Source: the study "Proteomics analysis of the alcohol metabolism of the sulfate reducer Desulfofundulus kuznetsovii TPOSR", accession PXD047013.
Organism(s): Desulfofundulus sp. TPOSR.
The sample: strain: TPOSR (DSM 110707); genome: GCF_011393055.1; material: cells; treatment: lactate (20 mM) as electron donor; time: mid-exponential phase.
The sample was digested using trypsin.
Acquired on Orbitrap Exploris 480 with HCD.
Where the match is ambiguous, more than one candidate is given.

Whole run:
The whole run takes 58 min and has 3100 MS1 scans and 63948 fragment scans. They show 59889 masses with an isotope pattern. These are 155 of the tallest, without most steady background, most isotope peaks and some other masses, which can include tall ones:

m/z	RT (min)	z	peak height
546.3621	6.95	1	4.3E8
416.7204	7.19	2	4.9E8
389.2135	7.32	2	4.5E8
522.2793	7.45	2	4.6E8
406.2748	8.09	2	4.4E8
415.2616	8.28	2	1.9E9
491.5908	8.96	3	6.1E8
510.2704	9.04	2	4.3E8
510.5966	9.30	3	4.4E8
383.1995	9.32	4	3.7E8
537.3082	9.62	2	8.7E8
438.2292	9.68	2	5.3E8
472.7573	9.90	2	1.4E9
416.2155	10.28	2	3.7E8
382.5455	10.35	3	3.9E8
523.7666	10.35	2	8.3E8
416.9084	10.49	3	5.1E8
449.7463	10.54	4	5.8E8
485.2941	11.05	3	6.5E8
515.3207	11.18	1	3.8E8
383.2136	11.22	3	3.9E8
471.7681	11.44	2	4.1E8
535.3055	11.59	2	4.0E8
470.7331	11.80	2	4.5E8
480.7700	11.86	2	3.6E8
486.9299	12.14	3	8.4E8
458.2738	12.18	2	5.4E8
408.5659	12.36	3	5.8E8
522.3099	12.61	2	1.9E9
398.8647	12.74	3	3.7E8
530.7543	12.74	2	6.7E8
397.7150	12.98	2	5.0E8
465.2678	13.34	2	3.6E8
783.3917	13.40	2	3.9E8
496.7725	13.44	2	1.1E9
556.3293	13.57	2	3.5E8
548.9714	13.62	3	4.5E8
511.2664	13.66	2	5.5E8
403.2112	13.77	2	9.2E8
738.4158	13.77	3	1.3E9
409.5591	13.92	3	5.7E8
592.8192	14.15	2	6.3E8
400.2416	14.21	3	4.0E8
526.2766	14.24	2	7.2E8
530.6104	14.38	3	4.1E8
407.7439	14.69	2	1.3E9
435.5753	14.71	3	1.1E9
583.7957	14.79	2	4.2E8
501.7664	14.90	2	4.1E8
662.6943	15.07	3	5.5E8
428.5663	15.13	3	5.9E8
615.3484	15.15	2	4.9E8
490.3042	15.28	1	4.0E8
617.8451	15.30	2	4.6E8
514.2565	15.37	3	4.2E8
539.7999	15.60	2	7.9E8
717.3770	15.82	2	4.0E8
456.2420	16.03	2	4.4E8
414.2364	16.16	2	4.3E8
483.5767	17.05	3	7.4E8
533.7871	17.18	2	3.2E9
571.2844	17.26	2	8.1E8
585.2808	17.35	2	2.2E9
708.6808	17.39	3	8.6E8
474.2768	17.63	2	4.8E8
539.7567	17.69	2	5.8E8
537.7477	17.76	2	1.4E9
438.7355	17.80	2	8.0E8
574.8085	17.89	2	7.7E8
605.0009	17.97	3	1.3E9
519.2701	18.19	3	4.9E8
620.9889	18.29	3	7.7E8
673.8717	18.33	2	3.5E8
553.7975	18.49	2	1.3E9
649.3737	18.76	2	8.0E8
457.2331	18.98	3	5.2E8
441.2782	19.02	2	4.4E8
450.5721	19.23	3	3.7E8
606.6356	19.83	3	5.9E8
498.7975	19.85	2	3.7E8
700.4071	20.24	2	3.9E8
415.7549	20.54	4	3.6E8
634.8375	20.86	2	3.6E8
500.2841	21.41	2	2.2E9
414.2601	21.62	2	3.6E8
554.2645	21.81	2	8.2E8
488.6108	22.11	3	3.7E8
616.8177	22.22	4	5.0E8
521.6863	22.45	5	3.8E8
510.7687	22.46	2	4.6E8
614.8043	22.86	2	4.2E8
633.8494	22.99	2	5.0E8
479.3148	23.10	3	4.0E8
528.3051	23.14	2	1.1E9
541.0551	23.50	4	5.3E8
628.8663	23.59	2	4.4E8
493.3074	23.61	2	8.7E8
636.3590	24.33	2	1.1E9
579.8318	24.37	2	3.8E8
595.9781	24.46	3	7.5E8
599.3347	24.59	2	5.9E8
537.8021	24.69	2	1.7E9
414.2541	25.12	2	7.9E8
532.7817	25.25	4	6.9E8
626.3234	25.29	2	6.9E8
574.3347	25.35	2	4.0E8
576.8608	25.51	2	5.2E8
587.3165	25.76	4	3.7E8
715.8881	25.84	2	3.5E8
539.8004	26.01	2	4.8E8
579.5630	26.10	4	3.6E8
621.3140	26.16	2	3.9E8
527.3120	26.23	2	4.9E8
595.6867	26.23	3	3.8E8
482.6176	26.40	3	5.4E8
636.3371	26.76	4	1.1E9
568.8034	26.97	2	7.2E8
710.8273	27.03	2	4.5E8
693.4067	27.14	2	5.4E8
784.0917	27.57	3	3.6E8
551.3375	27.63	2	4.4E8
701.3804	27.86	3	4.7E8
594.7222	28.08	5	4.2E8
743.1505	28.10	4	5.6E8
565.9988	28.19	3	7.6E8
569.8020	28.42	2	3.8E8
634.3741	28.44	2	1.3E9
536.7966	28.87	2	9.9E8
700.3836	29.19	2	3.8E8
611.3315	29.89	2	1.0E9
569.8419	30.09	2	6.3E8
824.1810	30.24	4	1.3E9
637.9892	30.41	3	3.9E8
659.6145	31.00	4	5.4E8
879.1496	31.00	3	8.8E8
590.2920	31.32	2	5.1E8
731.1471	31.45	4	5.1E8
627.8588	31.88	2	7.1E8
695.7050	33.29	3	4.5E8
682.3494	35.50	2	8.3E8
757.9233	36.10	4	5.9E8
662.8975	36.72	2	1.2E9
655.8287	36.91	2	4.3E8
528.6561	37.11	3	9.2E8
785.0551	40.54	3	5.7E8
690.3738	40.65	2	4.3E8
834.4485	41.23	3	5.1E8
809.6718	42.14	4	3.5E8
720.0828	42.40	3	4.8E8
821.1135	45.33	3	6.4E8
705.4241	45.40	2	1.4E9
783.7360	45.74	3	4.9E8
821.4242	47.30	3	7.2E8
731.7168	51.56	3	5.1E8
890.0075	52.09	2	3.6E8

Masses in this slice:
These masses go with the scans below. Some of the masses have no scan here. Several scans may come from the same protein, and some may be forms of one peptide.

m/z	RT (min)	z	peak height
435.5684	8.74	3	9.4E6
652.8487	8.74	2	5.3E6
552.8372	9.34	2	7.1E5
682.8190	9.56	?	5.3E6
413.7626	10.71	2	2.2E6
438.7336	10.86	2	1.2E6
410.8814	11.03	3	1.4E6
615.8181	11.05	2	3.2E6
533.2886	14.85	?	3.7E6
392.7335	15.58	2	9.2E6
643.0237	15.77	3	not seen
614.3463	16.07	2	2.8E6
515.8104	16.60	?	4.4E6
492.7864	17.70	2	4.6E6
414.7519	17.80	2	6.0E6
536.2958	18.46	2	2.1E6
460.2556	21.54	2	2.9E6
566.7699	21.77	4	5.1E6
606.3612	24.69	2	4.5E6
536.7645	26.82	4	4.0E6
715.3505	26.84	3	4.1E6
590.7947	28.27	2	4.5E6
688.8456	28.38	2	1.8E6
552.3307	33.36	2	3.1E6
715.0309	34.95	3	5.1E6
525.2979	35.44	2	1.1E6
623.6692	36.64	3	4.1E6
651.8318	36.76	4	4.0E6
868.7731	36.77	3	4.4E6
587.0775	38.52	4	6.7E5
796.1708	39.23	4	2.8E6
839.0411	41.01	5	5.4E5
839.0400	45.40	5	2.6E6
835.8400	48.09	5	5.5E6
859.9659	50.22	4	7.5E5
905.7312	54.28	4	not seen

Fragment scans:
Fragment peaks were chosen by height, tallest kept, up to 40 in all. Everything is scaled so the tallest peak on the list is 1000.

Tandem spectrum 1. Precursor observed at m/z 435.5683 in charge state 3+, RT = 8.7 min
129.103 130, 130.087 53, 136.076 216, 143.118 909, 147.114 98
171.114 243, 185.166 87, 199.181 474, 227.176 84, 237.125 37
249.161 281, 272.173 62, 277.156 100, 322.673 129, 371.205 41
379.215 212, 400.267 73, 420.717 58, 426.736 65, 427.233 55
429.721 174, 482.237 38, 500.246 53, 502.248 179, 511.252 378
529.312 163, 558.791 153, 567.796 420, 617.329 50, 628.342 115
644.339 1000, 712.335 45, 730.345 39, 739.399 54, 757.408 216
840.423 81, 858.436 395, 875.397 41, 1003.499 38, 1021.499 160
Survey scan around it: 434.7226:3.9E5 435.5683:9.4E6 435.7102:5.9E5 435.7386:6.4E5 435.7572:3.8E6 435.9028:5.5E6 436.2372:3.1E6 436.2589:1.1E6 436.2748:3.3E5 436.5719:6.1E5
Annotated peaks: 129.10 = y1-H2O; 130.09 = y1-NH3; 136.08 = immonium Y; 143.12 = a2; 147.11 = y1; 171.11 = b2; 249.16 = int(IY-CO); 277.16 = int(IY); 371.21 = y3; 420.72 = y7-H2O^2; 429.72 = y7^2; 482.24 = y4-H2O; 500.25 = y4; 502.25 = y8-H2O^2; 511.25 = y8^2; 558.79 = y9-H2O^2; 567.80 = y9^2; 617.33 = y10^2; 628.34 = y5; 840.42 = y7-H2O; 858.44 = y7; 1021.50 = y8
Candidate: AVIYTEKESHK
Certainty: 99%
Protein: GTPase Era (era, A0A1M6A856, Desulfofundulus thermosubterraneus)

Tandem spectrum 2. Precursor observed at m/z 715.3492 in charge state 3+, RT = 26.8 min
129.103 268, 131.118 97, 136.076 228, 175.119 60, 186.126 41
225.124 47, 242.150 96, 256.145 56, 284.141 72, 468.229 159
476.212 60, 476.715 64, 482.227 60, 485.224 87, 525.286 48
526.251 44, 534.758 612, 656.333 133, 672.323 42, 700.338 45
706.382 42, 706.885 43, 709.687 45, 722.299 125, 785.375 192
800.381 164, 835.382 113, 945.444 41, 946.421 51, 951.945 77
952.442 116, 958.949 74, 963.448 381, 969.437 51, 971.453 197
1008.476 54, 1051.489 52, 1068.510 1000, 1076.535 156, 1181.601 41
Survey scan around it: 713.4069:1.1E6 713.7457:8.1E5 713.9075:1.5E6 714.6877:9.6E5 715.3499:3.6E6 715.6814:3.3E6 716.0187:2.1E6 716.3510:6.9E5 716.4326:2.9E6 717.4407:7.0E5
Annotated peaks: 136.08 = immonium Y; 186.13 = int(GK); 225.12 = b2-NH3; 242.15 = b2; 256.15 = int(PW-CO); 284.14 = int(PW); 482.23 = b8^2; 525.29 = y4; 526.25 = y8-NH3^2; 534.76 = y8^2; 656.33 = y5; 785.38 = y6; 800.38 = b7; 945.44 = b8-H2O; 946.42 = b8-NH3; 951.95 = y15^2; 952.44 = y15^2 13C; 963.45 = b8; 971.45 = y7; 1051.49 = y8-NH3; 1068.51 = y8; 1076.54 = b9; 1181.60 = y9
Candidate: LQGKEDEYIPWEMRHNV
Certainty: 99%
Protein: Uncharacterized protein (GFC01_15605, A0A6N7IVU3, Desulfofundulus thermobenzoicus)

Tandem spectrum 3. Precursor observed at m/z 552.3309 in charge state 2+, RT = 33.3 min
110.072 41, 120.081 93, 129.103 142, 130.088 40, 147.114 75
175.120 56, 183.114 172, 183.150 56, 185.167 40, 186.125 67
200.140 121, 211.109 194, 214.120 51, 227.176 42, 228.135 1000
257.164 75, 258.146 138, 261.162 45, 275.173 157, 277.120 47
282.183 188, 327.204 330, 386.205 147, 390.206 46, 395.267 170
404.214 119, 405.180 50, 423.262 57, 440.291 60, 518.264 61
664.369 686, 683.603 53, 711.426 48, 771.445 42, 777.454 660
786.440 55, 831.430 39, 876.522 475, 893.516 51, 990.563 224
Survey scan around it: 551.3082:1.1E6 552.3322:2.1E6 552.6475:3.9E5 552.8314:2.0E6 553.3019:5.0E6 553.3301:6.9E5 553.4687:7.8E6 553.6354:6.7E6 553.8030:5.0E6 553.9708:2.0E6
Annotated peaks: 120.08 = immonium F; 129.10 = y1-H2O; 130.09 = y1-NH3; 147.11 = y1; 186.13 = int(NV-CO); 200.14 = a2; 211.11 = b2-NH3; 214.12 = int(NV); 227.18 = int(LL); 228.14 = b2; 257.16 = y2-H2O; 258.15 = y2-NH3; 261.16 = int(LF); 275.17 = y2; 277.12 = int(FE); 327.20 = b3; 386.21 = y3-H2O; 390.21 = int(LFE); 404.21 = y3; 405.18 = int(FEQ); 423.26 = b4-NH3; 440.29 = b4; 518.26 = int(LFEQ); 664.37 = y5; 777.45 = y6; 876.52 = y7; 990.56 = y8
Candidate: LNVLLFEQK
Certainty: 98%
Protein: Phosphoesterase RecJ domain-containing protein (SAMN02745219_00309, A0A1M6B4V9, Desulfofundulus thermosubterraneus)

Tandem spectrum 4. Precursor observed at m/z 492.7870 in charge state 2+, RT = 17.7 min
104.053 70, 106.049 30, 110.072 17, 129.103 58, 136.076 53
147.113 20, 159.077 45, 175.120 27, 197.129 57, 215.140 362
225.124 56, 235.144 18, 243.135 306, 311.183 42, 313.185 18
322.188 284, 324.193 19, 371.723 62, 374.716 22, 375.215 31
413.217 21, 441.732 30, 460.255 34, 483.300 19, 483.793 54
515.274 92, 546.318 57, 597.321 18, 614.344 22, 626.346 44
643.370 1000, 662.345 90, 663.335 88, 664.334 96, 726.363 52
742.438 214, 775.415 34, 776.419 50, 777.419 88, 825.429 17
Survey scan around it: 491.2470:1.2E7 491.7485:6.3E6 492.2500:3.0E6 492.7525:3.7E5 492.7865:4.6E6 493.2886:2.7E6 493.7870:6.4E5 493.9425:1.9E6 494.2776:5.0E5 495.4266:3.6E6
Annotated peaks: 129.10 = y1-H2O; 147.11 = y1; 197.13 = int(VP); 215.14 = a2; 225.12 = b2-H2O; 243.14 = b2; 311.18 = int(PGR); 322.19 = y5^2; 324.19 = b3-H2O; 371.72 = y6^2; 546.32 = y4; 626.35 = y5-NH3; 643.37 = y5; 742.44 = y6
Candidate: EIVPGRWK
Certainty: 98%
Protein: Phosphoesterase RecJ domain-containing protein (SAMN02745219_00309, A0A1M6B4V9, Desulfofundulus thermosubterraneus)

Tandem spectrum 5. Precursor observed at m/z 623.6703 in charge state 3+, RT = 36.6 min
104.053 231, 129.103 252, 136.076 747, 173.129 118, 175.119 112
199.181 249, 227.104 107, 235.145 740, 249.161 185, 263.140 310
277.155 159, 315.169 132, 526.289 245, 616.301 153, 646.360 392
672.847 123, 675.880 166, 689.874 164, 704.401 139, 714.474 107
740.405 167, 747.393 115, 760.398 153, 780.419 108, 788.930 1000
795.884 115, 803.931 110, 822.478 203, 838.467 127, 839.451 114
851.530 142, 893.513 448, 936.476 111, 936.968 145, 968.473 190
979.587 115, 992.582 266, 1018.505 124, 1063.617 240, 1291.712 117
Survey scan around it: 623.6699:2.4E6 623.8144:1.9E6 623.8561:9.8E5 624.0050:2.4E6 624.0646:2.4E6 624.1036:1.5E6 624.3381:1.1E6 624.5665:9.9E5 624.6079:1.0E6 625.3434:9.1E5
Annotated peaks: 175.12 = y1; 740.41 = b8
Candidate: GLAAALENGDAAKAQELAR
Certainty: 30%
Alternative assignments: something else [70%]
Protein: Uncharacterized protein (SAMN02745219_00202, A0A1M6AMB8, Desulfofundulus thermosubterraneus), if the peptide is right

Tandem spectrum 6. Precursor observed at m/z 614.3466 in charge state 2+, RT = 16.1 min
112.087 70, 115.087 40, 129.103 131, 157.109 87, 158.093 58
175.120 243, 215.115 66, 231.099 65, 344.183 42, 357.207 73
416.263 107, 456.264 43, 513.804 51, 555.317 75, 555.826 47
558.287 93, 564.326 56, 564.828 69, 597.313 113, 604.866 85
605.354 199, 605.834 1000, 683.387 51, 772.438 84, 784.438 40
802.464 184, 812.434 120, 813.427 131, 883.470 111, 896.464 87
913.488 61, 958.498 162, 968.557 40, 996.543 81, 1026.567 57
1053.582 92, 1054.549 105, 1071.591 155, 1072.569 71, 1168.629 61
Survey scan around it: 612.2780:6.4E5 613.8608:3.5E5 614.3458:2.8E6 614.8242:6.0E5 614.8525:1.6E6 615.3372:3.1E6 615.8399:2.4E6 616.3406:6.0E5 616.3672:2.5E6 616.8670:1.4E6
Annotated peaks: 112.09 = immonium R-NH3; 157.11 = y1-H2O; 158.09 = y1-NH3; 175.12 = y1; 215.12 = y2-NH3; 416.26 = y4; 456.26 = b4; 555.32 = b5; 605.35 = precursor-H2O^2; 605.83 = precursor-NH3^2; 683.39 = b6; 772.44 = y7; 784.44 = a7; 812.43 = b7; 883.47 = b8; 958.50 = y9; 968.56 = a9; 996.54 = b9; 1053.58 = b10; 1054.55 = y10-NH3; 1071.59 = y10
Candidate: RLGEVQEAIGR
Certainty: 99%
Protein: MoxR-like ATPase (SAMN02745219_00196, A0A1M6ALU6, Desulfofundulus thermosubterraneus)

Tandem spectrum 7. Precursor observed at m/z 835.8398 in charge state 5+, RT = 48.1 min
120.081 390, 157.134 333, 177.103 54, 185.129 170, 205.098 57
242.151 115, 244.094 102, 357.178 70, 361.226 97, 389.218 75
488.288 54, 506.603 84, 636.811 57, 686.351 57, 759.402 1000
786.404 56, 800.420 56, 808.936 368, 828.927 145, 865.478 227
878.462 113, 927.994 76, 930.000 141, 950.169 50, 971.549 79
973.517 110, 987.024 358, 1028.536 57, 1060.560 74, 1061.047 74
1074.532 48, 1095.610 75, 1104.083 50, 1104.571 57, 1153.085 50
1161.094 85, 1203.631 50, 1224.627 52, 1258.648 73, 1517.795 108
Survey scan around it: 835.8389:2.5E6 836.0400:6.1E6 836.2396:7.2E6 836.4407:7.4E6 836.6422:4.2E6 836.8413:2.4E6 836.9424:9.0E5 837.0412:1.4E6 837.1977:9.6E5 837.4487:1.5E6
Annotated peaks: 120.08 = immonium F; 157.13 = a2; 177.10 = int(GF-CO); 185.13 = b2; 205.10 = int(GF); 242.15 = b3; 244.09 = int(DQ); 357.18 = int(NEI); 361.23 = a4; 389.22 = b4; 488.29 = b5; 506.60 = y14^3; 759.40 = y14^2; 800.42 = b14^2; 808.94 = y15^2; 828.93 = b15^2; 865.48 = y16^2; 878.46 = b16^2; 927.99 = b17^2; 930.00 = y17^2; 987.02 = y18^2; 1028.54 = b19^2; 1060.56 = y19^2; 1095.61 = y10; 1161.09 = y21^2; 1258.65 = b11; 1517.80 = y14
Candidate: ALGFVDQELERPMIGVVNSFNEIVPGHMHLNEITAAVK
Certainty: 90%
Protein: Dihydroxy-acid dehydratase (ilvD, A0A1M6E5L9, Desulfofundulus thermosubterraneus)

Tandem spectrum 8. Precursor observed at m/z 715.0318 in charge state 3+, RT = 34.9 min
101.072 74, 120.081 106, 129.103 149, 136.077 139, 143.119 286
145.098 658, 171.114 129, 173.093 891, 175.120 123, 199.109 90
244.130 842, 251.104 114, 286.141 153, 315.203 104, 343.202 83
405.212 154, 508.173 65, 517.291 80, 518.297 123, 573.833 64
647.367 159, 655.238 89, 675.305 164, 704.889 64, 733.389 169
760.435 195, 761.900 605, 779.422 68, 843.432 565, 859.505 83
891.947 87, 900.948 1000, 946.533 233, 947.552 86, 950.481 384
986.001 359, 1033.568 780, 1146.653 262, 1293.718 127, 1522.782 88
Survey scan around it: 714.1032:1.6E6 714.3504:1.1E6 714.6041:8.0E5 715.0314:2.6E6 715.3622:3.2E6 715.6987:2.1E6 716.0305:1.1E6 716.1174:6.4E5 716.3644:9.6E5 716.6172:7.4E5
Annotated peaks: 120.08 = immonium F; 136.08 = immonium Y; 143.12 = int(AV-CO); 145.10 = a2; 171.11 = int(AV); 173.09 = b2; 175.12 = y1; 244.13 = b3; 286.14 = int(AVD); 315.20 = a4; 343.20 = b4; 405.21 = y3; 517.29 = y9^2; 518.30 = y4; 573.83 = y10^2; 647.37 = y11^2; 733.39 = y13^2; 760.44 = y6; 761.90 = y14^2; 843.43 = y15^2; 859.51 = y7; 891.95 = y16-H2O^2; 900.95 = y16^2; 946.53 = y8; 950.48 = y17^2; 986.00 = y18^2; 1033.57 = y9; 1146.65 = y10; 1293.72 = y11; 1522.78 = y14
Candidate: TAAVDYGGDFISSVNKITER
Certainty: 99%
Protein: Hut operon positive regulatory protein (SAMN02745219_02006, A0A1M6HG62, Desulfofundulus thermosubterraneus)

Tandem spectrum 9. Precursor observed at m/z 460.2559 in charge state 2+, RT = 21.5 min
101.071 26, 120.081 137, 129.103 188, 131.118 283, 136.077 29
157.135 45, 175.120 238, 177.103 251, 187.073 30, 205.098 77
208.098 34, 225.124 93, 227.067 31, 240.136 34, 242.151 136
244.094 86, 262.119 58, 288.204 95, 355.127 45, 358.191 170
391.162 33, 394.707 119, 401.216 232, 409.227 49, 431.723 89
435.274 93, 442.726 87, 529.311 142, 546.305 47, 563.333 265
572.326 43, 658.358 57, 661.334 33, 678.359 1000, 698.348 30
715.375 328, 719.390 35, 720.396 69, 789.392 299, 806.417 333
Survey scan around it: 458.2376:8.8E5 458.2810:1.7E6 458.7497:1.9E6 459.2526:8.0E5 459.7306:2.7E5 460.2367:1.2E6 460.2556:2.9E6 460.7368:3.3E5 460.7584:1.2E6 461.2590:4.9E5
Annotated peaks: 101.07 = immonium Q; 120.08 = immonium F; 175.12 = y1; 225.12 = b2-NH3; 242.15 = b2; 244.09 = int(QD); 288.20 = y2; 391.16 = int(DQF); 394.71 = y6-H2O^2; 435.27 = y3; 546.31 = y4-NH3; 563.33 = y4; 661.33 = y5-NH3; 678.36 = y5; 789.39 = y6-NH3; 806.42 = y6
Candidate: LQDQFLR
Certainty: 99%
Protein: DUF234 domain-containing protein (SAMN02745219_00243, A0A1M6ART3, Desulfofundulus thermosubterraneus)

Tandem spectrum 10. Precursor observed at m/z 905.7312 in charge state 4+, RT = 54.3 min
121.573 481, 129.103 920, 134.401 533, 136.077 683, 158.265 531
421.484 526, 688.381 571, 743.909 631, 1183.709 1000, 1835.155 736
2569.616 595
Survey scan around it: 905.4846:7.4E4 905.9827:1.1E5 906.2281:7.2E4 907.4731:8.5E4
Annotated peaks: 743.91 = y13^2; 1183.71 = y10
Candidate: KGGSPGKFELADGGTIFLDEIGDMPLELQTTLLR via the M+1 peak
Certainty: 60%
Alternative assignments: something else [40%]
Protein: PAS domain S-box-containing protein (SAMN02745219_00672, A0A1M6CGG3, Desulfofundulus thermosubterraneus), if the peptide is right

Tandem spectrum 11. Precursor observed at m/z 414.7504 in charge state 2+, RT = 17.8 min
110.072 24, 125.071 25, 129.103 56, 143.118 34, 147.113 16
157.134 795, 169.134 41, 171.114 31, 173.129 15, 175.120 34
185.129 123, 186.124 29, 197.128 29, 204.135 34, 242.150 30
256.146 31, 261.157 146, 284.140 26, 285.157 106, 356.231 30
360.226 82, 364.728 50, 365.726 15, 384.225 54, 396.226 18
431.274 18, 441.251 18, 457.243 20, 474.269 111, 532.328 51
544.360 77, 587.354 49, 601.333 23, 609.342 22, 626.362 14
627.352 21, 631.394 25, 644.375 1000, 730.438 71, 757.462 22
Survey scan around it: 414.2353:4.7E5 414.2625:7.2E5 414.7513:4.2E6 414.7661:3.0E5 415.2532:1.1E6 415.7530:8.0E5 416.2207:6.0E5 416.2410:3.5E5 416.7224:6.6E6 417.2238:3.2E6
Annotated peaks: 129.10 = y1-H2O; 143.12 = int(IG-CO); 147.11 = y1; 157.13 = a2; 171.11 = int(IG); 185.13 = b2; 186.12 = y2-H2O; 204.14 = y2; 242.15 = b3; 261.16 = y3; 285.16 = int(GLN); 360.23 = y4; 384.23 = int(GLNV); 457.24 = y5-NH3; 474.27 = y5; 587.35 = y6; 627.35 = y7-NH3; 644.38 = y7; 757.46 = y8
Candidate: AIGLNVGGK
Certainty: 90%
Protein: Hut operon positive regulatory protein (SAMN02745219_02006, A0A1M6HG62, Desulfofundulus thermosubterraneus)

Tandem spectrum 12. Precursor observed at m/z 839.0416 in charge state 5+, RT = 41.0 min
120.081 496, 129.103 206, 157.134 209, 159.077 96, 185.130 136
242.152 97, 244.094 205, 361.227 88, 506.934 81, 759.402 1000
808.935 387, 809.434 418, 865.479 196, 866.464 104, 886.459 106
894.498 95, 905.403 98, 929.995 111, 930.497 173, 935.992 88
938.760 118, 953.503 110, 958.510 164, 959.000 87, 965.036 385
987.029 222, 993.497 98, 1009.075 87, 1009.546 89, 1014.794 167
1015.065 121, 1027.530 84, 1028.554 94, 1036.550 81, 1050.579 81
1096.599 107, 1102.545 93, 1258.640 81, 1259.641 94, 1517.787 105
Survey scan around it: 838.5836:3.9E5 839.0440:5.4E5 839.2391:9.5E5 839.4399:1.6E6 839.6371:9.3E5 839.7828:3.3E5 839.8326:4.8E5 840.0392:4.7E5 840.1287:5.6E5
Relative to scan 7, the neutral mass is about 16.01 Da heavier. The peaks in common include scan 7's b3, b11, y14, y14^2, y15^2, y16^2, y17^2 and y18^2. Moved by the same mass, divided by the ion's charge: that scan's b16^2 to 886.46, b17^2 to 935.99.
Annotated peaks: 120.08 = immonium F; 129.10 = y1-H2O; 157.13 = a2; 185.13 = b2; 242.15 = b3; 244.09 = int(DQ); 759.40 = y14^2; 808.94 = y15^2; 809.43 = y15^2 13C; 865.48 = y16^2; 886.46 = b16^2; 930.00 = y17^2; 930.50 = y17^2 13C; 935.99 = b17^2; 987.03 = y18^2; 1027.53 = b19-H2O^2; 1102.55 = b10; 1258.64 = b11; 1259.64 = b11 13C; 1517.79 = y14
Candidate: ALGFVDQELERPM[Oxidation]IGVVNSFNEIVPGHMHLNEITAAVK
Certainty: 90%
Protein: Dihydroxy-acid dehydratase (ilvD, A0A1M6E5L9, Desulfofundulus thermosubterraneus)

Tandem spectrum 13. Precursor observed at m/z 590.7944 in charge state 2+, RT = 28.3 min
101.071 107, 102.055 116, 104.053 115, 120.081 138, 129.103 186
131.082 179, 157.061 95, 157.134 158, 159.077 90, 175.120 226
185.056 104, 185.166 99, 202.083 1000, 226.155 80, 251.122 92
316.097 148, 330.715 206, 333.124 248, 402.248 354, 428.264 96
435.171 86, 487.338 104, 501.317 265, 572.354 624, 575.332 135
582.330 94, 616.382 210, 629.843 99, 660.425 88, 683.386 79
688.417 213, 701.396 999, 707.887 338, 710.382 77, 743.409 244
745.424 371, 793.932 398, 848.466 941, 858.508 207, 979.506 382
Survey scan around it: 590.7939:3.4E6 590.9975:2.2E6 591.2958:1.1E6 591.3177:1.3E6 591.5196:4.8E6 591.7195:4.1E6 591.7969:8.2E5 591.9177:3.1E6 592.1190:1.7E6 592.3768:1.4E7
Annotated peaks: 102.06 = immonium E; 104.05 = immonium M; 120.08 = immonium F; 175.12 = y1; 185.06 = b2-NH3; 202.08 = b2; 316.10 = b3-NH3; 333.12 = b3; 402.25 = y4; 501.32 = y5; 572.35 = y6; 683.39 = y7-H2O; 701.40 = y7; 848.47 = y8; 979.51 = y9
Candidate: SNMFEAVGAVR
Certainty: 99%
Protein: Dihydroxy-acid dehydratase (ilvD, A0A1M6E5L9, Desulfofundulus thermosubterraneus)

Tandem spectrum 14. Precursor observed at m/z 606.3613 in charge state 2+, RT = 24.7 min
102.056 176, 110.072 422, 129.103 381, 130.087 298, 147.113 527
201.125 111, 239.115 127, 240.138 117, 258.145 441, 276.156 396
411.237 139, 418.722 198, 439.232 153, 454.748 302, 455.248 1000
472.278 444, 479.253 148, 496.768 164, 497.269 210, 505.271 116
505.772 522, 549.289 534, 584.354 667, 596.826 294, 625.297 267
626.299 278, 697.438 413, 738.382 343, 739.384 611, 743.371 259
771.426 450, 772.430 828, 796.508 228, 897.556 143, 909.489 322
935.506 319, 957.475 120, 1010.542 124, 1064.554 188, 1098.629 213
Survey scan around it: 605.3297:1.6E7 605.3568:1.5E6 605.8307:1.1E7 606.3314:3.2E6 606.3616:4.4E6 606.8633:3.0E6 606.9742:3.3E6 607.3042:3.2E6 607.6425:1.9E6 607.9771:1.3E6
Annotated peaks: 497.27 = b6-H2O; 584.35 = y5; 697.44 = y6; 796.51 = y7; 897.56 = y8; 1098.63 = y11
Candidate: IGGSTVLPVNVR
Certainty: 90%
Protein: PAS domain S-box-containing protein (SAMN02745219_00672, A0A1M6CGG3, Desulfofundulus thermosubterraneus)

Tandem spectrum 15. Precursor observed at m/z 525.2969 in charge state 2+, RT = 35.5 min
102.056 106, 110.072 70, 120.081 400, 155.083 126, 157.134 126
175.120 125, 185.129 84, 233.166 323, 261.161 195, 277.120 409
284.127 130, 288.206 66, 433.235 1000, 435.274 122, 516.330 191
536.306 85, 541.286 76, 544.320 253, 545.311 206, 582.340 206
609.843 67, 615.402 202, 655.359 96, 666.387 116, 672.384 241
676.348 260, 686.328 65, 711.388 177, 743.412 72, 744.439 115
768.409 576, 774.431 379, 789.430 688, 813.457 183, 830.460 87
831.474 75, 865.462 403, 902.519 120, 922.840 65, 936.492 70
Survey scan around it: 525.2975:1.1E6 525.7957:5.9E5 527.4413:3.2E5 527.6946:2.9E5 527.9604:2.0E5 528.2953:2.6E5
Annotated peaks: 102.06 = immonium E; 120.08 = immonium F; 175.12 = y1; 233.17 = a2; 261.16 = b2; 288.21 = y2; 545.31 = y4; 676.35 = y5; 789.43 = y6; 902.52 = y7
Candidate: FLLMQELR
Certainty: 99%
Protein: DUF234 domain-containing protein (SAMN02745219_00243, A0A1M6ART3, Desulfofundulus thermosubterraneus)

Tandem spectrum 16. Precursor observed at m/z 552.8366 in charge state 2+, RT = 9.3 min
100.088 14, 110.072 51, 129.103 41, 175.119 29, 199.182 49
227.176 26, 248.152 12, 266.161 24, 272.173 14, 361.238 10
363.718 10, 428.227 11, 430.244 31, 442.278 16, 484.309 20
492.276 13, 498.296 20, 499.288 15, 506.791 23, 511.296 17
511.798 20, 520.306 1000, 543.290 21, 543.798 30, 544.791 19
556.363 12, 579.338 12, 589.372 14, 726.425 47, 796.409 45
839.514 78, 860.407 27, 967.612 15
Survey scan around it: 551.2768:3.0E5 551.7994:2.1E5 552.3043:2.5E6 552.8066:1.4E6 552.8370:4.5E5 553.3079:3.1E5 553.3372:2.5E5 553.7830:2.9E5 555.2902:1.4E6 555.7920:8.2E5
Annotated peaks: 110.07 = immonium H; 175.12 = y1; 248.15 = b2-H2O; 266.16 = b2; 361.24 = b3-H2O; 363.72 = y6^2; 484.31 = y8^2; 498.30 = b4-H2O; 589.37 = y5; 726.43 = y6; 839.51 = y7; 967.61 = y8
Candidate: HKIHSIITR
Certainty: 99%
Protein: GTPase Era (era, A0A1M6A856, Desulfofundulus thermosubterraneus)

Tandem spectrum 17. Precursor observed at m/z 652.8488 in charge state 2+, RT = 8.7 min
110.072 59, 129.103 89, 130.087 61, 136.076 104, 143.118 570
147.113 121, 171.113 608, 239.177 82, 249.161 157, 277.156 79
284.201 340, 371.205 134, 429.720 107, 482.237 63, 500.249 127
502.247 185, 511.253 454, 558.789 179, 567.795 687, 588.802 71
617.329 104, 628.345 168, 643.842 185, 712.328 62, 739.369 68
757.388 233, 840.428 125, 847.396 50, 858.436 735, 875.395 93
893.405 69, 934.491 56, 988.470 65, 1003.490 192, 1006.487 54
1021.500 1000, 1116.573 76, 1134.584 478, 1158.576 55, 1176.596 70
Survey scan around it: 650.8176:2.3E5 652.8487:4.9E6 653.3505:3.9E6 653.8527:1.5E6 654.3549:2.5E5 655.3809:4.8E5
Same neutral mass as scan 1, at another charge and at about the same time. Shared peaks include that scan's y3, y4, y5, y7, y7^2, y8^2, y9^2 and y10^2.
Annotated peaks: 110.07 = immonium H; 129.10 = y1-H2O; 130.09 = y1-NH3; 136.08 = immonium Y; 143.12 = a2; 147.11 = y1; 171.11 = b2; 249.16 = int(IY-CO); 277.16 = int(IY); 284.20 = b3; 371.21 = y3; 429.72 = y7^2; 482.24 = y4-H2O; 500.25 = y4; 502.25 = y8-H2O^2; 511.25 = y8^2; 558.79 = y9-H2O^2; 567.80 = y9^2; 617.33 = y10^2; 628.35 = y5; 643.84 = precursor-H2O^2; 739.37 = y6-H2O; 757.39 = y6; 840.43 = y7-H2O; 858.44 = y7; 934.49 = b8; 1116.57 = y9-H2O; 1134.58 = y9; 1158.58 = b10
Candidate: AVIYTEKESHK
Certainty: 99%
Protein: GTPase Era (era, A0A1M6A856, Desulfofundulus thermosubterraneus)

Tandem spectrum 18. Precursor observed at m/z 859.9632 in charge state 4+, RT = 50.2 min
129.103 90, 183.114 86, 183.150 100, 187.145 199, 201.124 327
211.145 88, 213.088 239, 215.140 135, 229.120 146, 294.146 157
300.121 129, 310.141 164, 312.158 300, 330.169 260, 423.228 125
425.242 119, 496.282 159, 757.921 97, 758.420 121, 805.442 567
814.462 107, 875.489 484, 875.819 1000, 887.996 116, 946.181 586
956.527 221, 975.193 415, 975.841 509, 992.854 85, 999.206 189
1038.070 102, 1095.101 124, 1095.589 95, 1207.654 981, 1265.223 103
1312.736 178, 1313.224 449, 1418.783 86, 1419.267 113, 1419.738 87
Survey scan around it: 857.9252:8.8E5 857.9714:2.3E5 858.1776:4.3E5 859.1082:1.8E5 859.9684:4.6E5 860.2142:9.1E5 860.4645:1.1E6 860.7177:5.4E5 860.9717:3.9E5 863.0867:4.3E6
Annotated peaks: 129.10 = y1-H2O; 183.15 = int(PL-CO); 187.15 = int(TL-CO); 201.12 = a2; 211.15 = int(PL); 213.09 = int(PD); 215.14 = int(TL); 229.12 = b2; 300.12 = int(SPD); 310.14 = int(PDP); 312.16 = b3-H2O; 330.17 = b3; 423.23 = int(PDPL); 425.24 = b4-H2O; 496.28 = b5-H2O; 757.92 = y14^2; 758.42 = y14^2 13C; 805.44 = y21^3; 814.46 = y15^2; 875.49 = y23^3; 875.82 = y23^3 13C; 888.00 = y16^2; 946.18 = y25^3; 956.53 = y17^2; 975.19 = y26^3; 1038.07 = y18^2; 1207.65 = y21^2; 1312.74 = y23^2; 1418.78 = y25^2
Candidate: EVTLASPDPLPELYHFLPGADRFLIGEQALK
Certainty: 90%
Protein: Phosphoesterase RecJ domain-containing protein (SAMN02745219_00309, A0A1M6B4V9, Desulfofundulus thermosubterraneus)

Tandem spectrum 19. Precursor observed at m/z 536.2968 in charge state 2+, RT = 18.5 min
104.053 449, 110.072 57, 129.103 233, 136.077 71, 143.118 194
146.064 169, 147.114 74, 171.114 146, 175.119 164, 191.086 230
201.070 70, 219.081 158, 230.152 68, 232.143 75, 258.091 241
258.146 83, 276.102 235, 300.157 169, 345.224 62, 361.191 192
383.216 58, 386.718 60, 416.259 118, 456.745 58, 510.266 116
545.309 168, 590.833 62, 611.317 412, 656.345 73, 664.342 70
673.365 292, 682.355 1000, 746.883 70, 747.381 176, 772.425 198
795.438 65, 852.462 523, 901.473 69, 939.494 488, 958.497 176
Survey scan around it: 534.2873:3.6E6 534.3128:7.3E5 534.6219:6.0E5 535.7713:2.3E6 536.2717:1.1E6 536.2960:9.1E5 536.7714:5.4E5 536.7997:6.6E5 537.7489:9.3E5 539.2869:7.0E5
Against scan 6, this peptide measures about 156.10 Da lighter. The peaks in common include scan 6's y1, y4, y7 and y9. Shifted by that mass: scan 6's b4 to 300.16 (b3 here).
Annotated peaks: 143.12 = a2; 171.11 = b2; 175.12 = y1; 232.14 = y2; 300.16 = b3; 345.22 = y3; 386.72 = y7^2; 416.26 = y4; 545.31 = y5; 656.35 = y6-NH3; 673.37 = y6; 772.43 = y7; 901.47 = y8; 958.50 = y9
Candidate: LGEVQEAIGR
Certainty: 99%
Protein: MoxR-like ATPase (SAMN02745219_00196, A0A1M6ALU6, Desulfofundulus thermosubterraneus)
Likely co-fragmented peptide: MSGIATYTAR (2+, m/z 535.77): 219.08 = b2; 276.10 = b3; 510.27 = y4; 611.32 = y5; 682.36 = y6; 795.44 = y7; 852.46 = y8; 939.49 = y9

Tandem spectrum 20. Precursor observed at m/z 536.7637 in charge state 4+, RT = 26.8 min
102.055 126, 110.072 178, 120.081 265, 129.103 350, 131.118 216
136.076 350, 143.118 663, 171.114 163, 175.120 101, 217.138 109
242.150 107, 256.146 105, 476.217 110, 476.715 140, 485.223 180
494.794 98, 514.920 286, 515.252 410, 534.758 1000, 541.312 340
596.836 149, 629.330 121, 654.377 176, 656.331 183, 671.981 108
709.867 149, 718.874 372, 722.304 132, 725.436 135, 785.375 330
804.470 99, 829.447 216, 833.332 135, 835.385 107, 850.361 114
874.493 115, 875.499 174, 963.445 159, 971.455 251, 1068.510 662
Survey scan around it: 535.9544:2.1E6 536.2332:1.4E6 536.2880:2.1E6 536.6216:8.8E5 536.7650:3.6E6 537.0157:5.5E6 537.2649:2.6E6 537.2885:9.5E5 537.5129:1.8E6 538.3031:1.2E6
Same neutral mass as scan 2, in a different charge state and at about the same time. The peaks in common include that scan's b2, b8, y5, y6, y7, y8 and y8^2.
Annotated peaks: 102.06 = immonium E; 110.07 = immonium H; 136.08 = immonium Y; 242.15 = b2; 534.76 = y8^2; 656.33 = y5; 785.38 = y6; 963.45 = b8; 971.46 = y7; 1068.51 = y8
Candidate: LQGKEDEYIPWEMRHNV
Certainty: 90%
Protein: Uncharacterized protein (GFC01_15605, A0A6N7IVU3, Desulfofundulus thermobenzoicus)

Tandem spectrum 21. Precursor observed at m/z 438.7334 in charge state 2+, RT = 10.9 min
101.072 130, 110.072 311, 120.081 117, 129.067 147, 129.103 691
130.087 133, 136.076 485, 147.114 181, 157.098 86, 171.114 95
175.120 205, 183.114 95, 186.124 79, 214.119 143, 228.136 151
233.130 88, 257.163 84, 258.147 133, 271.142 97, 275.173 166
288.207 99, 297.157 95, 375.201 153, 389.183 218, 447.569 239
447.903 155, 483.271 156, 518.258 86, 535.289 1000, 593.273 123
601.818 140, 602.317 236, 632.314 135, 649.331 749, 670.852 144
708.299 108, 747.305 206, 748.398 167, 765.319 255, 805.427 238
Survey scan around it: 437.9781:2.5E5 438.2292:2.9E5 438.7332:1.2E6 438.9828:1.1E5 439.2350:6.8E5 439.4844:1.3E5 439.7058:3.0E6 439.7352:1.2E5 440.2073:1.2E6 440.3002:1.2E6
Annotated peaks: 101.07 = a2; 129.07 = b2; 129.10 = y1-H2O; 130.09 = y1-NH3; 136.08 = immonium Y; 147.11 = y1; 157.10 = int(GV); 186.12 = int(VN-CO); 214.12 = int(VN); 228.14 = b3; 257.16 = y2-H2O; 258.15 = y2-NH3; 271.14 = int(GVN); 275.17 = y2; 389.18 = int(PYQ); 518.26 = y4-NH3; 535.29 = y4; 632.31 = y5-NH3; 649.33 = y5; 748.40 = y6; 805.43 = y7
Candidate: AGVNPYQK
Certainty: 95%
Protein: PAS domain S-box-containing protein (SAMN02745219_00672, A0A1M6CGG3, Desulfofundulus thermosubterraneus)

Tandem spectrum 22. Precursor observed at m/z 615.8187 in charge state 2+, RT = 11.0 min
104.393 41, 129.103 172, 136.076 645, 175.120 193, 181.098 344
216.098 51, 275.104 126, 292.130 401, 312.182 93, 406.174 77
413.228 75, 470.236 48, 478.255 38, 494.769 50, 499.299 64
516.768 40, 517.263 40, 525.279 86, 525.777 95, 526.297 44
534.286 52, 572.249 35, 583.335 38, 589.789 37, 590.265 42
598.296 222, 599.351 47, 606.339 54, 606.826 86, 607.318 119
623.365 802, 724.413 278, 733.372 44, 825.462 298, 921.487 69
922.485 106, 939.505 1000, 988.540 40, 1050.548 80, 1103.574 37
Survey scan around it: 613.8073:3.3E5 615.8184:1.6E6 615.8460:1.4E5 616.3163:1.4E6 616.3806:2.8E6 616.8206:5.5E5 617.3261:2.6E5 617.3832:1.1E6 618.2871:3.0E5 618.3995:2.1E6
Annotated peaks: 136.08 = immonium Y; 175.12 = y1; 216.10 = int(NT); 275.10 = b2-NH3; 292.13 = b2; 312.18 = y2; 406.17 = b3; 413.23 = y3; 525.28 = y9-H2O^2; 525.78 = y9-NH3^2; 534.29 = y9^2; 590.27 = b5-H2O; 606.34 = y5-NH3; 623.37 = y5; 724.41 = y6; 825.46 = y7; 921.49 = y8-H2O; 922.49 = y8-NH3; 939.51 = y8
Candidate: YQNTTPLTHR
Certainty: 99%
Protein: Phosphoesterase RecJ domain-containing protein (SAMN02745219_00309, A0A1M6B4V9, Desulfofundulus thermosubterraneus)

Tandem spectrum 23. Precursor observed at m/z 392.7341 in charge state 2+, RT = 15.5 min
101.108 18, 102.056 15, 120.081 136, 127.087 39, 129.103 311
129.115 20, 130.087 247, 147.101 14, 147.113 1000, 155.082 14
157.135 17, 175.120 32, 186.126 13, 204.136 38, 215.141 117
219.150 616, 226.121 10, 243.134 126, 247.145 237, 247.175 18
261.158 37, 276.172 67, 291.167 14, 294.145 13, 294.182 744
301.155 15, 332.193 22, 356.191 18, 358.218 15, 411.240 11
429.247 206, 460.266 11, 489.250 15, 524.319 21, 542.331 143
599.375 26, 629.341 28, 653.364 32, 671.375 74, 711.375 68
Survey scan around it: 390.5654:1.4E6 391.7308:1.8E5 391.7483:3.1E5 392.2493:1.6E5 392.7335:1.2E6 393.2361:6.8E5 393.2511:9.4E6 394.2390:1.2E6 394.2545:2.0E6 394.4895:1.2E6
Annotated peaks: 101.11 = immonium K; 102.06 = immonium E; 129.10 = y1-H2O; 130.09 = y1-NH3; 147.11 = y1; 186.13 = y2-H2O; 204.14 = y2; 215.14 = a2; 226.12 = int(PAG); 243.13 = b2; 261.16 = y3; 332.19 = y4; 429.25 = y5; 542.33 = y6; 653.36 = y7-H2O; 671.38 = y7
Candidate: IELPAGGK
Certainty: 99%
Protein: Zinc-ribbon domain-containing protein (SAMN02745219_02949, A0A1M6KQS1, Desulfofundulus thermosubterraneus)

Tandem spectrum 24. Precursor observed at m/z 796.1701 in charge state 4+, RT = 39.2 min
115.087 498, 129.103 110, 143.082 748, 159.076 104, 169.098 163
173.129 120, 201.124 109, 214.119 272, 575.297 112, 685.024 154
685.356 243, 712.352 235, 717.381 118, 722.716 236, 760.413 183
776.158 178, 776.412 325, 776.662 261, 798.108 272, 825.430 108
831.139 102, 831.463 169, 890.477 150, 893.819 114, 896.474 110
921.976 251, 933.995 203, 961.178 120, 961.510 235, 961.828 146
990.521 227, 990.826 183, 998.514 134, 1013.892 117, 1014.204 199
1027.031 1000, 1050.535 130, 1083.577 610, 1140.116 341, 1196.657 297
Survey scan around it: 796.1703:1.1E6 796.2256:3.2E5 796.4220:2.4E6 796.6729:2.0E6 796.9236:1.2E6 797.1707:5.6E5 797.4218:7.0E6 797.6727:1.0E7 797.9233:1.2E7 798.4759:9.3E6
Annotated peaks: 115.09 = a2; 143.08 = b2; 159.08 = int(AS); 173.13 = int(TV-CO); 201.12 = int(TV); 214.12 = b3; 575.30 = y5; 685.02 = y20^3; 685.36 = y20^3 13C; 712.35 = y6; 722.72 = y21^3; 760.41 = y22^3; 798.11 = y23^3; 825.43 = y7; 831.14 = y24^3; 890.48 = y17^2; 893.82 = y26^3; 896.47 = y8; 934.00 = y18^2; 961.18 = y28^3; 961.51 = y28^3 13C; 998.51 = y19^2; 1027.03 = y20^2; 1083.58 = y21^2; 1140.12 = y22^2; 1196.66 = y23^2
Candidate: AAASSDSTVLLLGESGTGKDILAQAIHNASQR
Certainty: 99%
Protein: PAS domain S-box-containing protein (SAMN02745219_00672, A0A1M6CGG3, Desulfofundulus thermosubterraneus)

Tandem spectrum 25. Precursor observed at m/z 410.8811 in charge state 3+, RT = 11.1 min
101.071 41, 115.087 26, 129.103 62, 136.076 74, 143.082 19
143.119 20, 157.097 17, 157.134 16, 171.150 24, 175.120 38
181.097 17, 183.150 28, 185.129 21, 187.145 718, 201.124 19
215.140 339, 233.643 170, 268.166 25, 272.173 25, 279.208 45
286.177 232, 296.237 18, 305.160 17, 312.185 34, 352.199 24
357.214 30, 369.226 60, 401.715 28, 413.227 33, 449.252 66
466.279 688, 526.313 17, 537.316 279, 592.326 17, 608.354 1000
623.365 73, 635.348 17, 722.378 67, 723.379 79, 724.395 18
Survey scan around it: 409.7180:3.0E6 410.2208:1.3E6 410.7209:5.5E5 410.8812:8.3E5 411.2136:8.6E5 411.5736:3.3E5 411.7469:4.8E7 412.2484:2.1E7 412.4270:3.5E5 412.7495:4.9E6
The same neutral mass as scan 22, at another charge and at about the same time. Recurring here: that scan's y1, y3 and y5.
Annotated peaks: 101.07 = immonium Q; 136.08 = immonium Y; 175.12 = y1; 312.19 = y5^2; 413.23 = y3; 526.31 = y4; 623.37 = y5
Candidate: YQNTTPLTHR
Certainty: 90%
Protein: Phosphoesterase RecJ domain-containing protein (SAMN02745219_00309, A0A1M6B4V9, Desulfofundulus thermosubterraneus)

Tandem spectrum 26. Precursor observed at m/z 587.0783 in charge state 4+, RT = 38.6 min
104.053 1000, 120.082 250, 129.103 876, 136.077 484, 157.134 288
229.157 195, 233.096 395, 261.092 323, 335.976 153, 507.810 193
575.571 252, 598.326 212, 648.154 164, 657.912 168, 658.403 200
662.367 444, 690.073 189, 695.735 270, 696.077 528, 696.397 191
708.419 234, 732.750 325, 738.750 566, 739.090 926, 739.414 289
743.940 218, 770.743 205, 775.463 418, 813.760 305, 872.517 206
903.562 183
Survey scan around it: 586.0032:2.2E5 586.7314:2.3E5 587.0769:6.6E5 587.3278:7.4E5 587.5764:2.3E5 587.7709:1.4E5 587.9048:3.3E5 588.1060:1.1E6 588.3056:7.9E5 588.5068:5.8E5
Annotated peaks: 104.05 = immonium M; 129.10 = y1-H2O; 233.10 = a2; 261.09 = b2; 657.91 = y12^2; 662.37 = y6; 695.74 = y19^3; 708.42 = y13^2; 738.75 = y20^3; 739.09 = y20^3 13C; 743.94 = y14^2; 775.46 = y7; 872.52 = y16^2; 903.56 = y8
Candidate: MENNLEKATGILQKLSVESLK
Certainty: 90%
Protein: Uncharacterized protein (GFC01_15605, A0A6N7IVU3, Desulfofundulus thermobenzoicus)

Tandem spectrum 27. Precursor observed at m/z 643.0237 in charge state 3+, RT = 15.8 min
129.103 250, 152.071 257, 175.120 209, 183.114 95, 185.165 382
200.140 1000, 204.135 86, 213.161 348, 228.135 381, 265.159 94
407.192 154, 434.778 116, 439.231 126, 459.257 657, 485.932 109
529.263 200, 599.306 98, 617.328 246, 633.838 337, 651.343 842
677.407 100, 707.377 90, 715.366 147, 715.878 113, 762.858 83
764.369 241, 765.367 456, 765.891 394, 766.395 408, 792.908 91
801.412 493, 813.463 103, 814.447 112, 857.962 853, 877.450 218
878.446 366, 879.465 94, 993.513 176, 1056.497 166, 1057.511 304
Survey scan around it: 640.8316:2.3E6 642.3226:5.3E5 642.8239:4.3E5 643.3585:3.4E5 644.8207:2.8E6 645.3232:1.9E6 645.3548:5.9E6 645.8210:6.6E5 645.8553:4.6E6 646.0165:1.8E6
Annotated peaks: 175.12 = y1; 185.17 = a2; 213.16 = b2; 651.34 = y11^2; 715.37 = y12^2; 765.89 = y13^2; 766.40 = y13^2 13C; 792.91 = y14-NH3^2; 801.41 = y14^2; 857.96 = y15^2
Candidate: LVLATQPENPHAPERVR
Certainty: 90%
Protein: MoxR-like ATPase (SAMN02745219_00196, A0A1M6ALU6, Desulfofundulus thermosubterraneus)

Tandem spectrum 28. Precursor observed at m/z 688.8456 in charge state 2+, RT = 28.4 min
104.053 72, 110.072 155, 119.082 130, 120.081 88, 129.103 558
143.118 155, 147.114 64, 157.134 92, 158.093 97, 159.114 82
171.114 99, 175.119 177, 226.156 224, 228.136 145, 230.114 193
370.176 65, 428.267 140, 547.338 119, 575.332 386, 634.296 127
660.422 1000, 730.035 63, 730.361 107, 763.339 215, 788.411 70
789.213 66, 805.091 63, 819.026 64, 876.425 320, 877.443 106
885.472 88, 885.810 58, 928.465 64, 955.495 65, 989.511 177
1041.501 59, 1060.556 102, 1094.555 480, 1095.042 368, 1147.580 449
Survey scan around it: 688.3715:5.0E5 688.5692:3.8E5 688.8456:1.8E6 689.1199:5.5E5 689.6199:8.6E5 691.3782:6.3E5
Annotated peaks: 104.05 = immonium M; 158.09 = y1-NH3; 175.12 = y1; 230.11 = b2; 370.18 = b4-H2O; 634.30 = y5; 763.34 = y6; 876.43 = y7; 989.51 = y8; 1060.56 = y9; 1147.58 = y10
Candidate: TQSALLEAMQER
Certainty: 90%
Protein: MoxR-like ATPase (SAMN02745219_00196, A0A1M6ALU6, Desulfofundulus thermosubterraneus)

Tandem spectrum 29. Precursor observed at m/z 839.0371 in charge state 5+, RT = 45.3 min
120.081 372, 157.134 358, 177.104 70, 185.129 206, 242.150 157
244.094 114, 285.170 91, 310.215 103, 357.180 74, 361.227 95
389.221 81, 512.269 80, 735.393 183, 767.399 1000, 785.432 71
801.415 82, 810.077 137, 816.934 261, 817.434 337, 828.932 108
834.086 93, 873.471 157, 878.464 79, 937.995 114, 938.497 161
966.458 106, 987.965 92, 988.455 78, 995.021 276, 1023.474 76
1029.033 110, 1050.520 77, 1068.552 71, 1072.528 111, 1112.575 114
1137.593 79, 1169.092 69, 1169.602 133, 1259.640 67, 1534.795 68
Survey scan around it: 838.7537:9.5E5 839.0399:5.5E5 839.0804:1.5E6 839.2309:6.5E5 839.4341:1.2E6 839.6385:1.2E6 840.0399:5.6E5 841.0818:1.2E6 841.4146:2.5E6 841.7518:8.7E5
Compared with scan 7, the neutral mass is about 15.99 Da heavier. Recurring here: scan 7's b2, b3, b4, b15^2 and b16^2. Moved by the same mass, divided by the ion's charge: scan 7's y14^2 to 767.40, y15^2 to 816.93, y16^2 to 873.47, y17^2 to 938.00, y18^2 to 995.02.
Annotated peaks: 120.08 = immonium F; 157.13 = a2; 185.13 = b2; 242.15 = b3; 244.09 = int(DQ); 310.22 = int(IVP); 357.18 = int(NEI); 361.23 = a4; 389.22 = b4; 767.40 = y14^2; 816.93 = y15^2; 817.43 = y15^2 13C; 828.93 = b15^2; 873.47 = y16^2; 878.46 = b16^2; 938.00 = y17^2; 938.50 = y17^2 13C; 995.02 = y18^2; 1068.55 = y19^2; 1169.09 = y21^2; 1169.60 = y21^2 13C; 1259.64 = y23-NH3^2
Candidate: ALGFVDQELERPMIGVVNSFNEIVPGHM[Oxidation]HLNEITAAVK
Certainty: 90%
Protein: Dihydroxy-acid dehydratase (ilvD, A0A1M6E5L9, Desulfofundulus thermosubterraneus)

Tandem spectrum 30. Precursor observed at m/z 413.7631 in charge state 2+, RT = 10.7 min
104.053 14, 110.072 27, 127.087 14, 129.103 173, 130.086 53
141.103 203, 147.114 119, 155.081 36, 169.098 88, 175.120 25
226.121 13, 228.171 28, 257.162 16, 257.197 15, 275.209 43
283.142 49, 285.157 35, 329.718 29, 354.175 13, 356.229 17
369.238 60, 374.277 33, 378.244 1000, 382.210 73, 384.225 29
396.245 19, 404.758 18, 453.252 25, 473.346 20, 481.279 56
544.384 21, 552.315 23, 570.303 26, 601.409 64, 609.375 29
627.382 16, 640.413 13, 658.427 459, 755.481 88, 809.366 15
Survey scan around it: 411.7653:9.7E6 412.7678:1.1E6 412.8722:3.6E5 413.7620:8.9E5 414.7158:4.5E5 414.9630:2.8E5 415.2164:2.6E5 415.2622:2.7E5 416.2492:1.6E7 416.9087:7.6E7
Annotated peaks: 127.09 = int(PG-CO); 129.10 = y1-H2O; 130.09 = y1-NH3; 141.10 = a2; 147.11 = y1; 155.08 = int(PG); 169.10 = b2; 226.12 = b3; 228.17 = int(VK); 257.20 = y2-H2O; 275.21 = y2; 283.14 = b4; 285.16 = int(GGAV); 329.72 = y7^2; 354.18 = b5; 374.28 = y3; 378.24 = y8^2; 382.21 = int(PGGAV); 404.76 = precursor-H2O^2; 453.25 = b6; 473.35 = y4; 481.28 = int(PGGAVV); 544.38 = y5; 552.32 = b7; 601.41 = y6; 658.43 = y7; 755.48 = y8
Candidate: APGGAVVKK
Certainty: 99%
Protein: Dihydroxy-acid dehydratase (ilvD, A0A1M6E5L9, Desulfofundulus thermosubterraneus)

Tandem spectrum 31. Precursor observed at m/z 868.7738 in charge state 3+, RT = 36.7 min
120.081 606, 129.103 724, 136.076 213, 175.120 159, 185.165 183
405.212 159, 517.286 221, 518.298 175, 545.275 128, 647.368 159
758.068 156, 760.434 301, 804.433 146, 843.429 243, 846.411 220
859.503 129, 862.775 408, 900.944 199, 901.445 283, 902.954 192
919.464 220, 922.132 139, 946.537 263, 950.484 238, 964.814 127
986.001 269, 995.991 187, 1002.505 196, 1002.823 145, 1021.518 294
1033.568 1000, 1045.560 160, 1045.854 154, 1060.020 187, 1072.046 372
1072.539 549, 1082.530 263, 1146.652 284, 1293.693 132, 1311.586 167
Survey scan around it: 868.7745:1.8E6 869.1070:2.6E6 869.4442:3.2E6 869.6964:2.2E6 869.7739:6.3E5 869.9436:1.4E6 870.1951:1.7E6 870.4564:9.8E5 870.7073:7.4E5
Compared with scan 8, the neutral mass is about 461.23 Da heavier. Recurring here: scan 8's y9, y9^2, y10, y11^2, y15^2, y16^2, y17^2 and y18^2. Moved by the same mass: scan 8's b4 to 804.43 (b8 here).
Annotated peaks: 120.08 = immonium F; 136.08 = immonium Y; 175.12 = y1; 405.21 = y3; 517.29 = y9^2; 518.30 = y4; 545.28 = b5-H2O; 647.37 = y11^2; 760.43 = y6; 804.43 = b8; 843.43 = y15^2; 859.50 = y7; 862.78 = precursor-H2O^3; 900.94 = y16^2; 901.45 = b9-H2O; 919.46 = b9; 946.54 = y8; 950.48 = y17^2; 986.00 = y18^2; 1021.52 = y19^2; 1033.57 = y9; 1072.05 = y20^2; 1072.54 = y20^2 13C; 1082.53 = b10; 1146.65 = y10; 1311.59 = b13
Candidate: EGFKTAAVDYGGDFISSVNKITER
Certainty: 99%
Protein: Hut operon positive regulatory protein (SAMN02745219_02006, A0A1M6HG62, Desulfofundulus thermosubterraneus)

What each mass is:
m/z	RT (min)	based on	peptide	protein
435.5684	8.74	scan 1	AVIYTEKESHK	era
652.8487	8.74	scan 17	AVIYTEKESHK	era
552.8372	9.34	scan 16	HKIHSIITR	era
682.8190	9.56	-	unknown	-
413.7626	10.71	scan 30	APGGAVVKK	ilvD
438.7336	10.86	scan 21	AGVNPYQK	PAS domain S-box-containing protein (A0A1M6CGG3)
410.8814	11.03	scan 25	YQNTTPLTHR	Phosphoesterase RecJ domain-containing protein (A0A1M6B4V9)
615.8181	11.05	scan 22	YQNTTPLTHR	Phosphoesterase RecJ domain-containing protein (A0A1M6B4V9)
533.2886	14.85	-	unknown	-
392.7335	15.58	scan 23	IELPAGGK	Zinc-ribbon domain-containing protein (A0A1M6KQS1)
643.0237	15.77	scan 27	LVLATQPENPHAPERVR	MoxR-like ATPase (A0A1M6ALU6)
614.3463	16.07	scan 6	RLGEVQEAIGR	MoxR-like ATPase (A0A1M6ALU6)
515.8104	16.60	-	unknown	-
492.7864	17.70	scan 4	EIVPGRWK	Phosphoesterase RecJ domain-containing protein (A0A1M6B4V9)
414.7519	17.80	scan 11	AIGLNVGGK	Hut operon positive regulatory protein (A0A1M6HG62)
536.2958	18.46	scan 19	LGEVQEAIGR	MoxR-like ATPase (A0A1M6ALU6)
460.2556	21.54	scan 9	LQDQFLR	DUF234 domain-containing protein (A0A1M6ART3)
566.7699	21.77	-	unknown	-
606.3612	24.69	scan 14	IGGSTVLPVNVR	PAS domain S-box-containing protein (A0A1M6CGG3)
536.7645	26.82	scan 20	LQGKEDEYIPWEMRHNV	Uncharacterized protein (A0A6N7IVU3)
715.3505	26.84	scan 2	LQGKEDEYIPWEMRHNV	Uncharacterized protein (A0A6N7IVU3)
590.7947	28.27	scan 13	SNMFEAVGAVR	ilvD
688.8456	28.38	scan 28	TQSALLEAMQER	MoxR-like ATPase (A0A1M6ALU6)
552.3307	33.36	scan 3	LNVLLFEQK	Phosphoesterase RecJ domain-containing protein (A0A1M6B4V9)
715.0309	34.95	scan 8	TAAVDYGGDFISSVNKITER	Hut operon positive regulatory protein (A0A1M6HG62)
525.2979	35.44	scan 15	FLLMQELR	DUF234 domain-containing protein (A0A1M6ART3)
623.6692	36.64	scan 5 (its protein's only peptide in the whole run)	GLAAALENGDAAKAQELAR (only a guess)	Uncharacterized protein (A0A1M6AMB8), if the peptide is right (rests on one peptide)
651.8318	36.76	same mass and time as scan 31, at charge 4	EGFKTAAVDYGGDFISSVNKITER	Hut operon positive regulatory protein (A0A1M6HG62)
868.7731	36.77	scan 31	EGFKTAAVDYGGDFISSVNKITER	Hut operon positive regulatory protein (A0A1M6HG62)
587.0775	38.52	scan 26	MENNLEKATGILQKLSVESLK	Uncharacterized protein (A0A6N7IVU3)
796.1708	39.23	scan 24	AAASSDSTVLLLGESGTGKDILAQAIHNASQR	PAS domain S-box-containing protein (A0A1M6CGG3)
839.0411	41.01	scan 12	ALGFVDQELERPM[Oxidation]IGVVNSFNEIVPGHMHLNEITAAVK	ilvD
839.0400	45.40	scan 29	ALGFVDQELERPMIGVVNSFNEIVPGHM[Oxidation]HLNEITAAVK	ilvD
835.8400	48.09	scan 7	ALGFVDQELERPMIGVVNSFNEIVPGHMHLNEITAAVK	ilvD
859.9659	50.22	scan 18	EVTLASPDPLPELYHFLPGADRFLIGEQALK	Phosphoesterase RecJ domain-containing protein (A0A1M6B4V9)
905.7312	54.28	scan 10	KGGSPGKFELADGGTIFLDEIGDMPLELQTTLLR via the M+1 peak (uncertain)	PAS domain S-box-containing protein (A0A1M6CGG3), if the peptide is right

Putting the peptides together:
- Scans 1, 16 and 17: 2 peptides of GTPase Era (era, A0A1M6A856, Desulfofundulus thermosubterraneus). These scans cover residues 45-53 and 232-242 of its 300 residues.
- Scans 2, 20 and 26: 2 peptides of Uncharacterized protein (GFC01_15605, A0A6N7IVU3, Desulfofundulus thermobenzoicus). These scans cover residues 1-21 and 60-76 of its 76 residues.
- Scans 3, 4, 18, 22 and 25: 4 peptides of Phosphoesterase RecJ domain-containing protein (SAMN02745219_00309, A0A1M6B4V9, Desulfofundulus thermosubterraneus). These scans cover residues 46-76, 167-176, 191-199 and 263-270 of its 323 residues.
- Scans 6, 19, 27 and 28: 4 peptides of MoxR-like ATPase (SAMN02745219_00196, A0A1M6ALU6, Desulfofundulus thermosubterraneus). These scans cover residues 38-48, 148-159 and 260-276 of its 352 residues.
- Scans 7, 12, 13, 29 and 30: 3 peptides of Dihydroxy-acid dehydratase (ilvD, A0A1M6E5L9, Desulfofundulus thermosubterraneus). These scans cover residues 21-58, 158-168 and 381-389 of its 552 residues.
- Scans 8, 11 and 31: 3 peptides of Hut operon positive regulatory protein (SAMN02745219_02006, A0A1M6HG62, Desulfofundulus thermosubterraneus). These scans cover residues 35-58 and 94-102 of its 139 residues.
- Scans 9 and 15: 2 peptides of DUF234 domain-containing protein (SAMN02745219_00243, A0A1M6ART3, Desulfofundulus thermosubterraneus). These scans cover residues 233-240 and 308-314 of its 473 residues.
- Scans 14, 21 and 24: 3 peptides of PAS domain S-box-containing protein (SAMN02745219_00672, A0A1M6CGG3, Desulfofundulus thermosubterraneus). These scans cover residues 40-47, 362-393 and 471-482 of its 662 residues. Scan 10 may belong here too.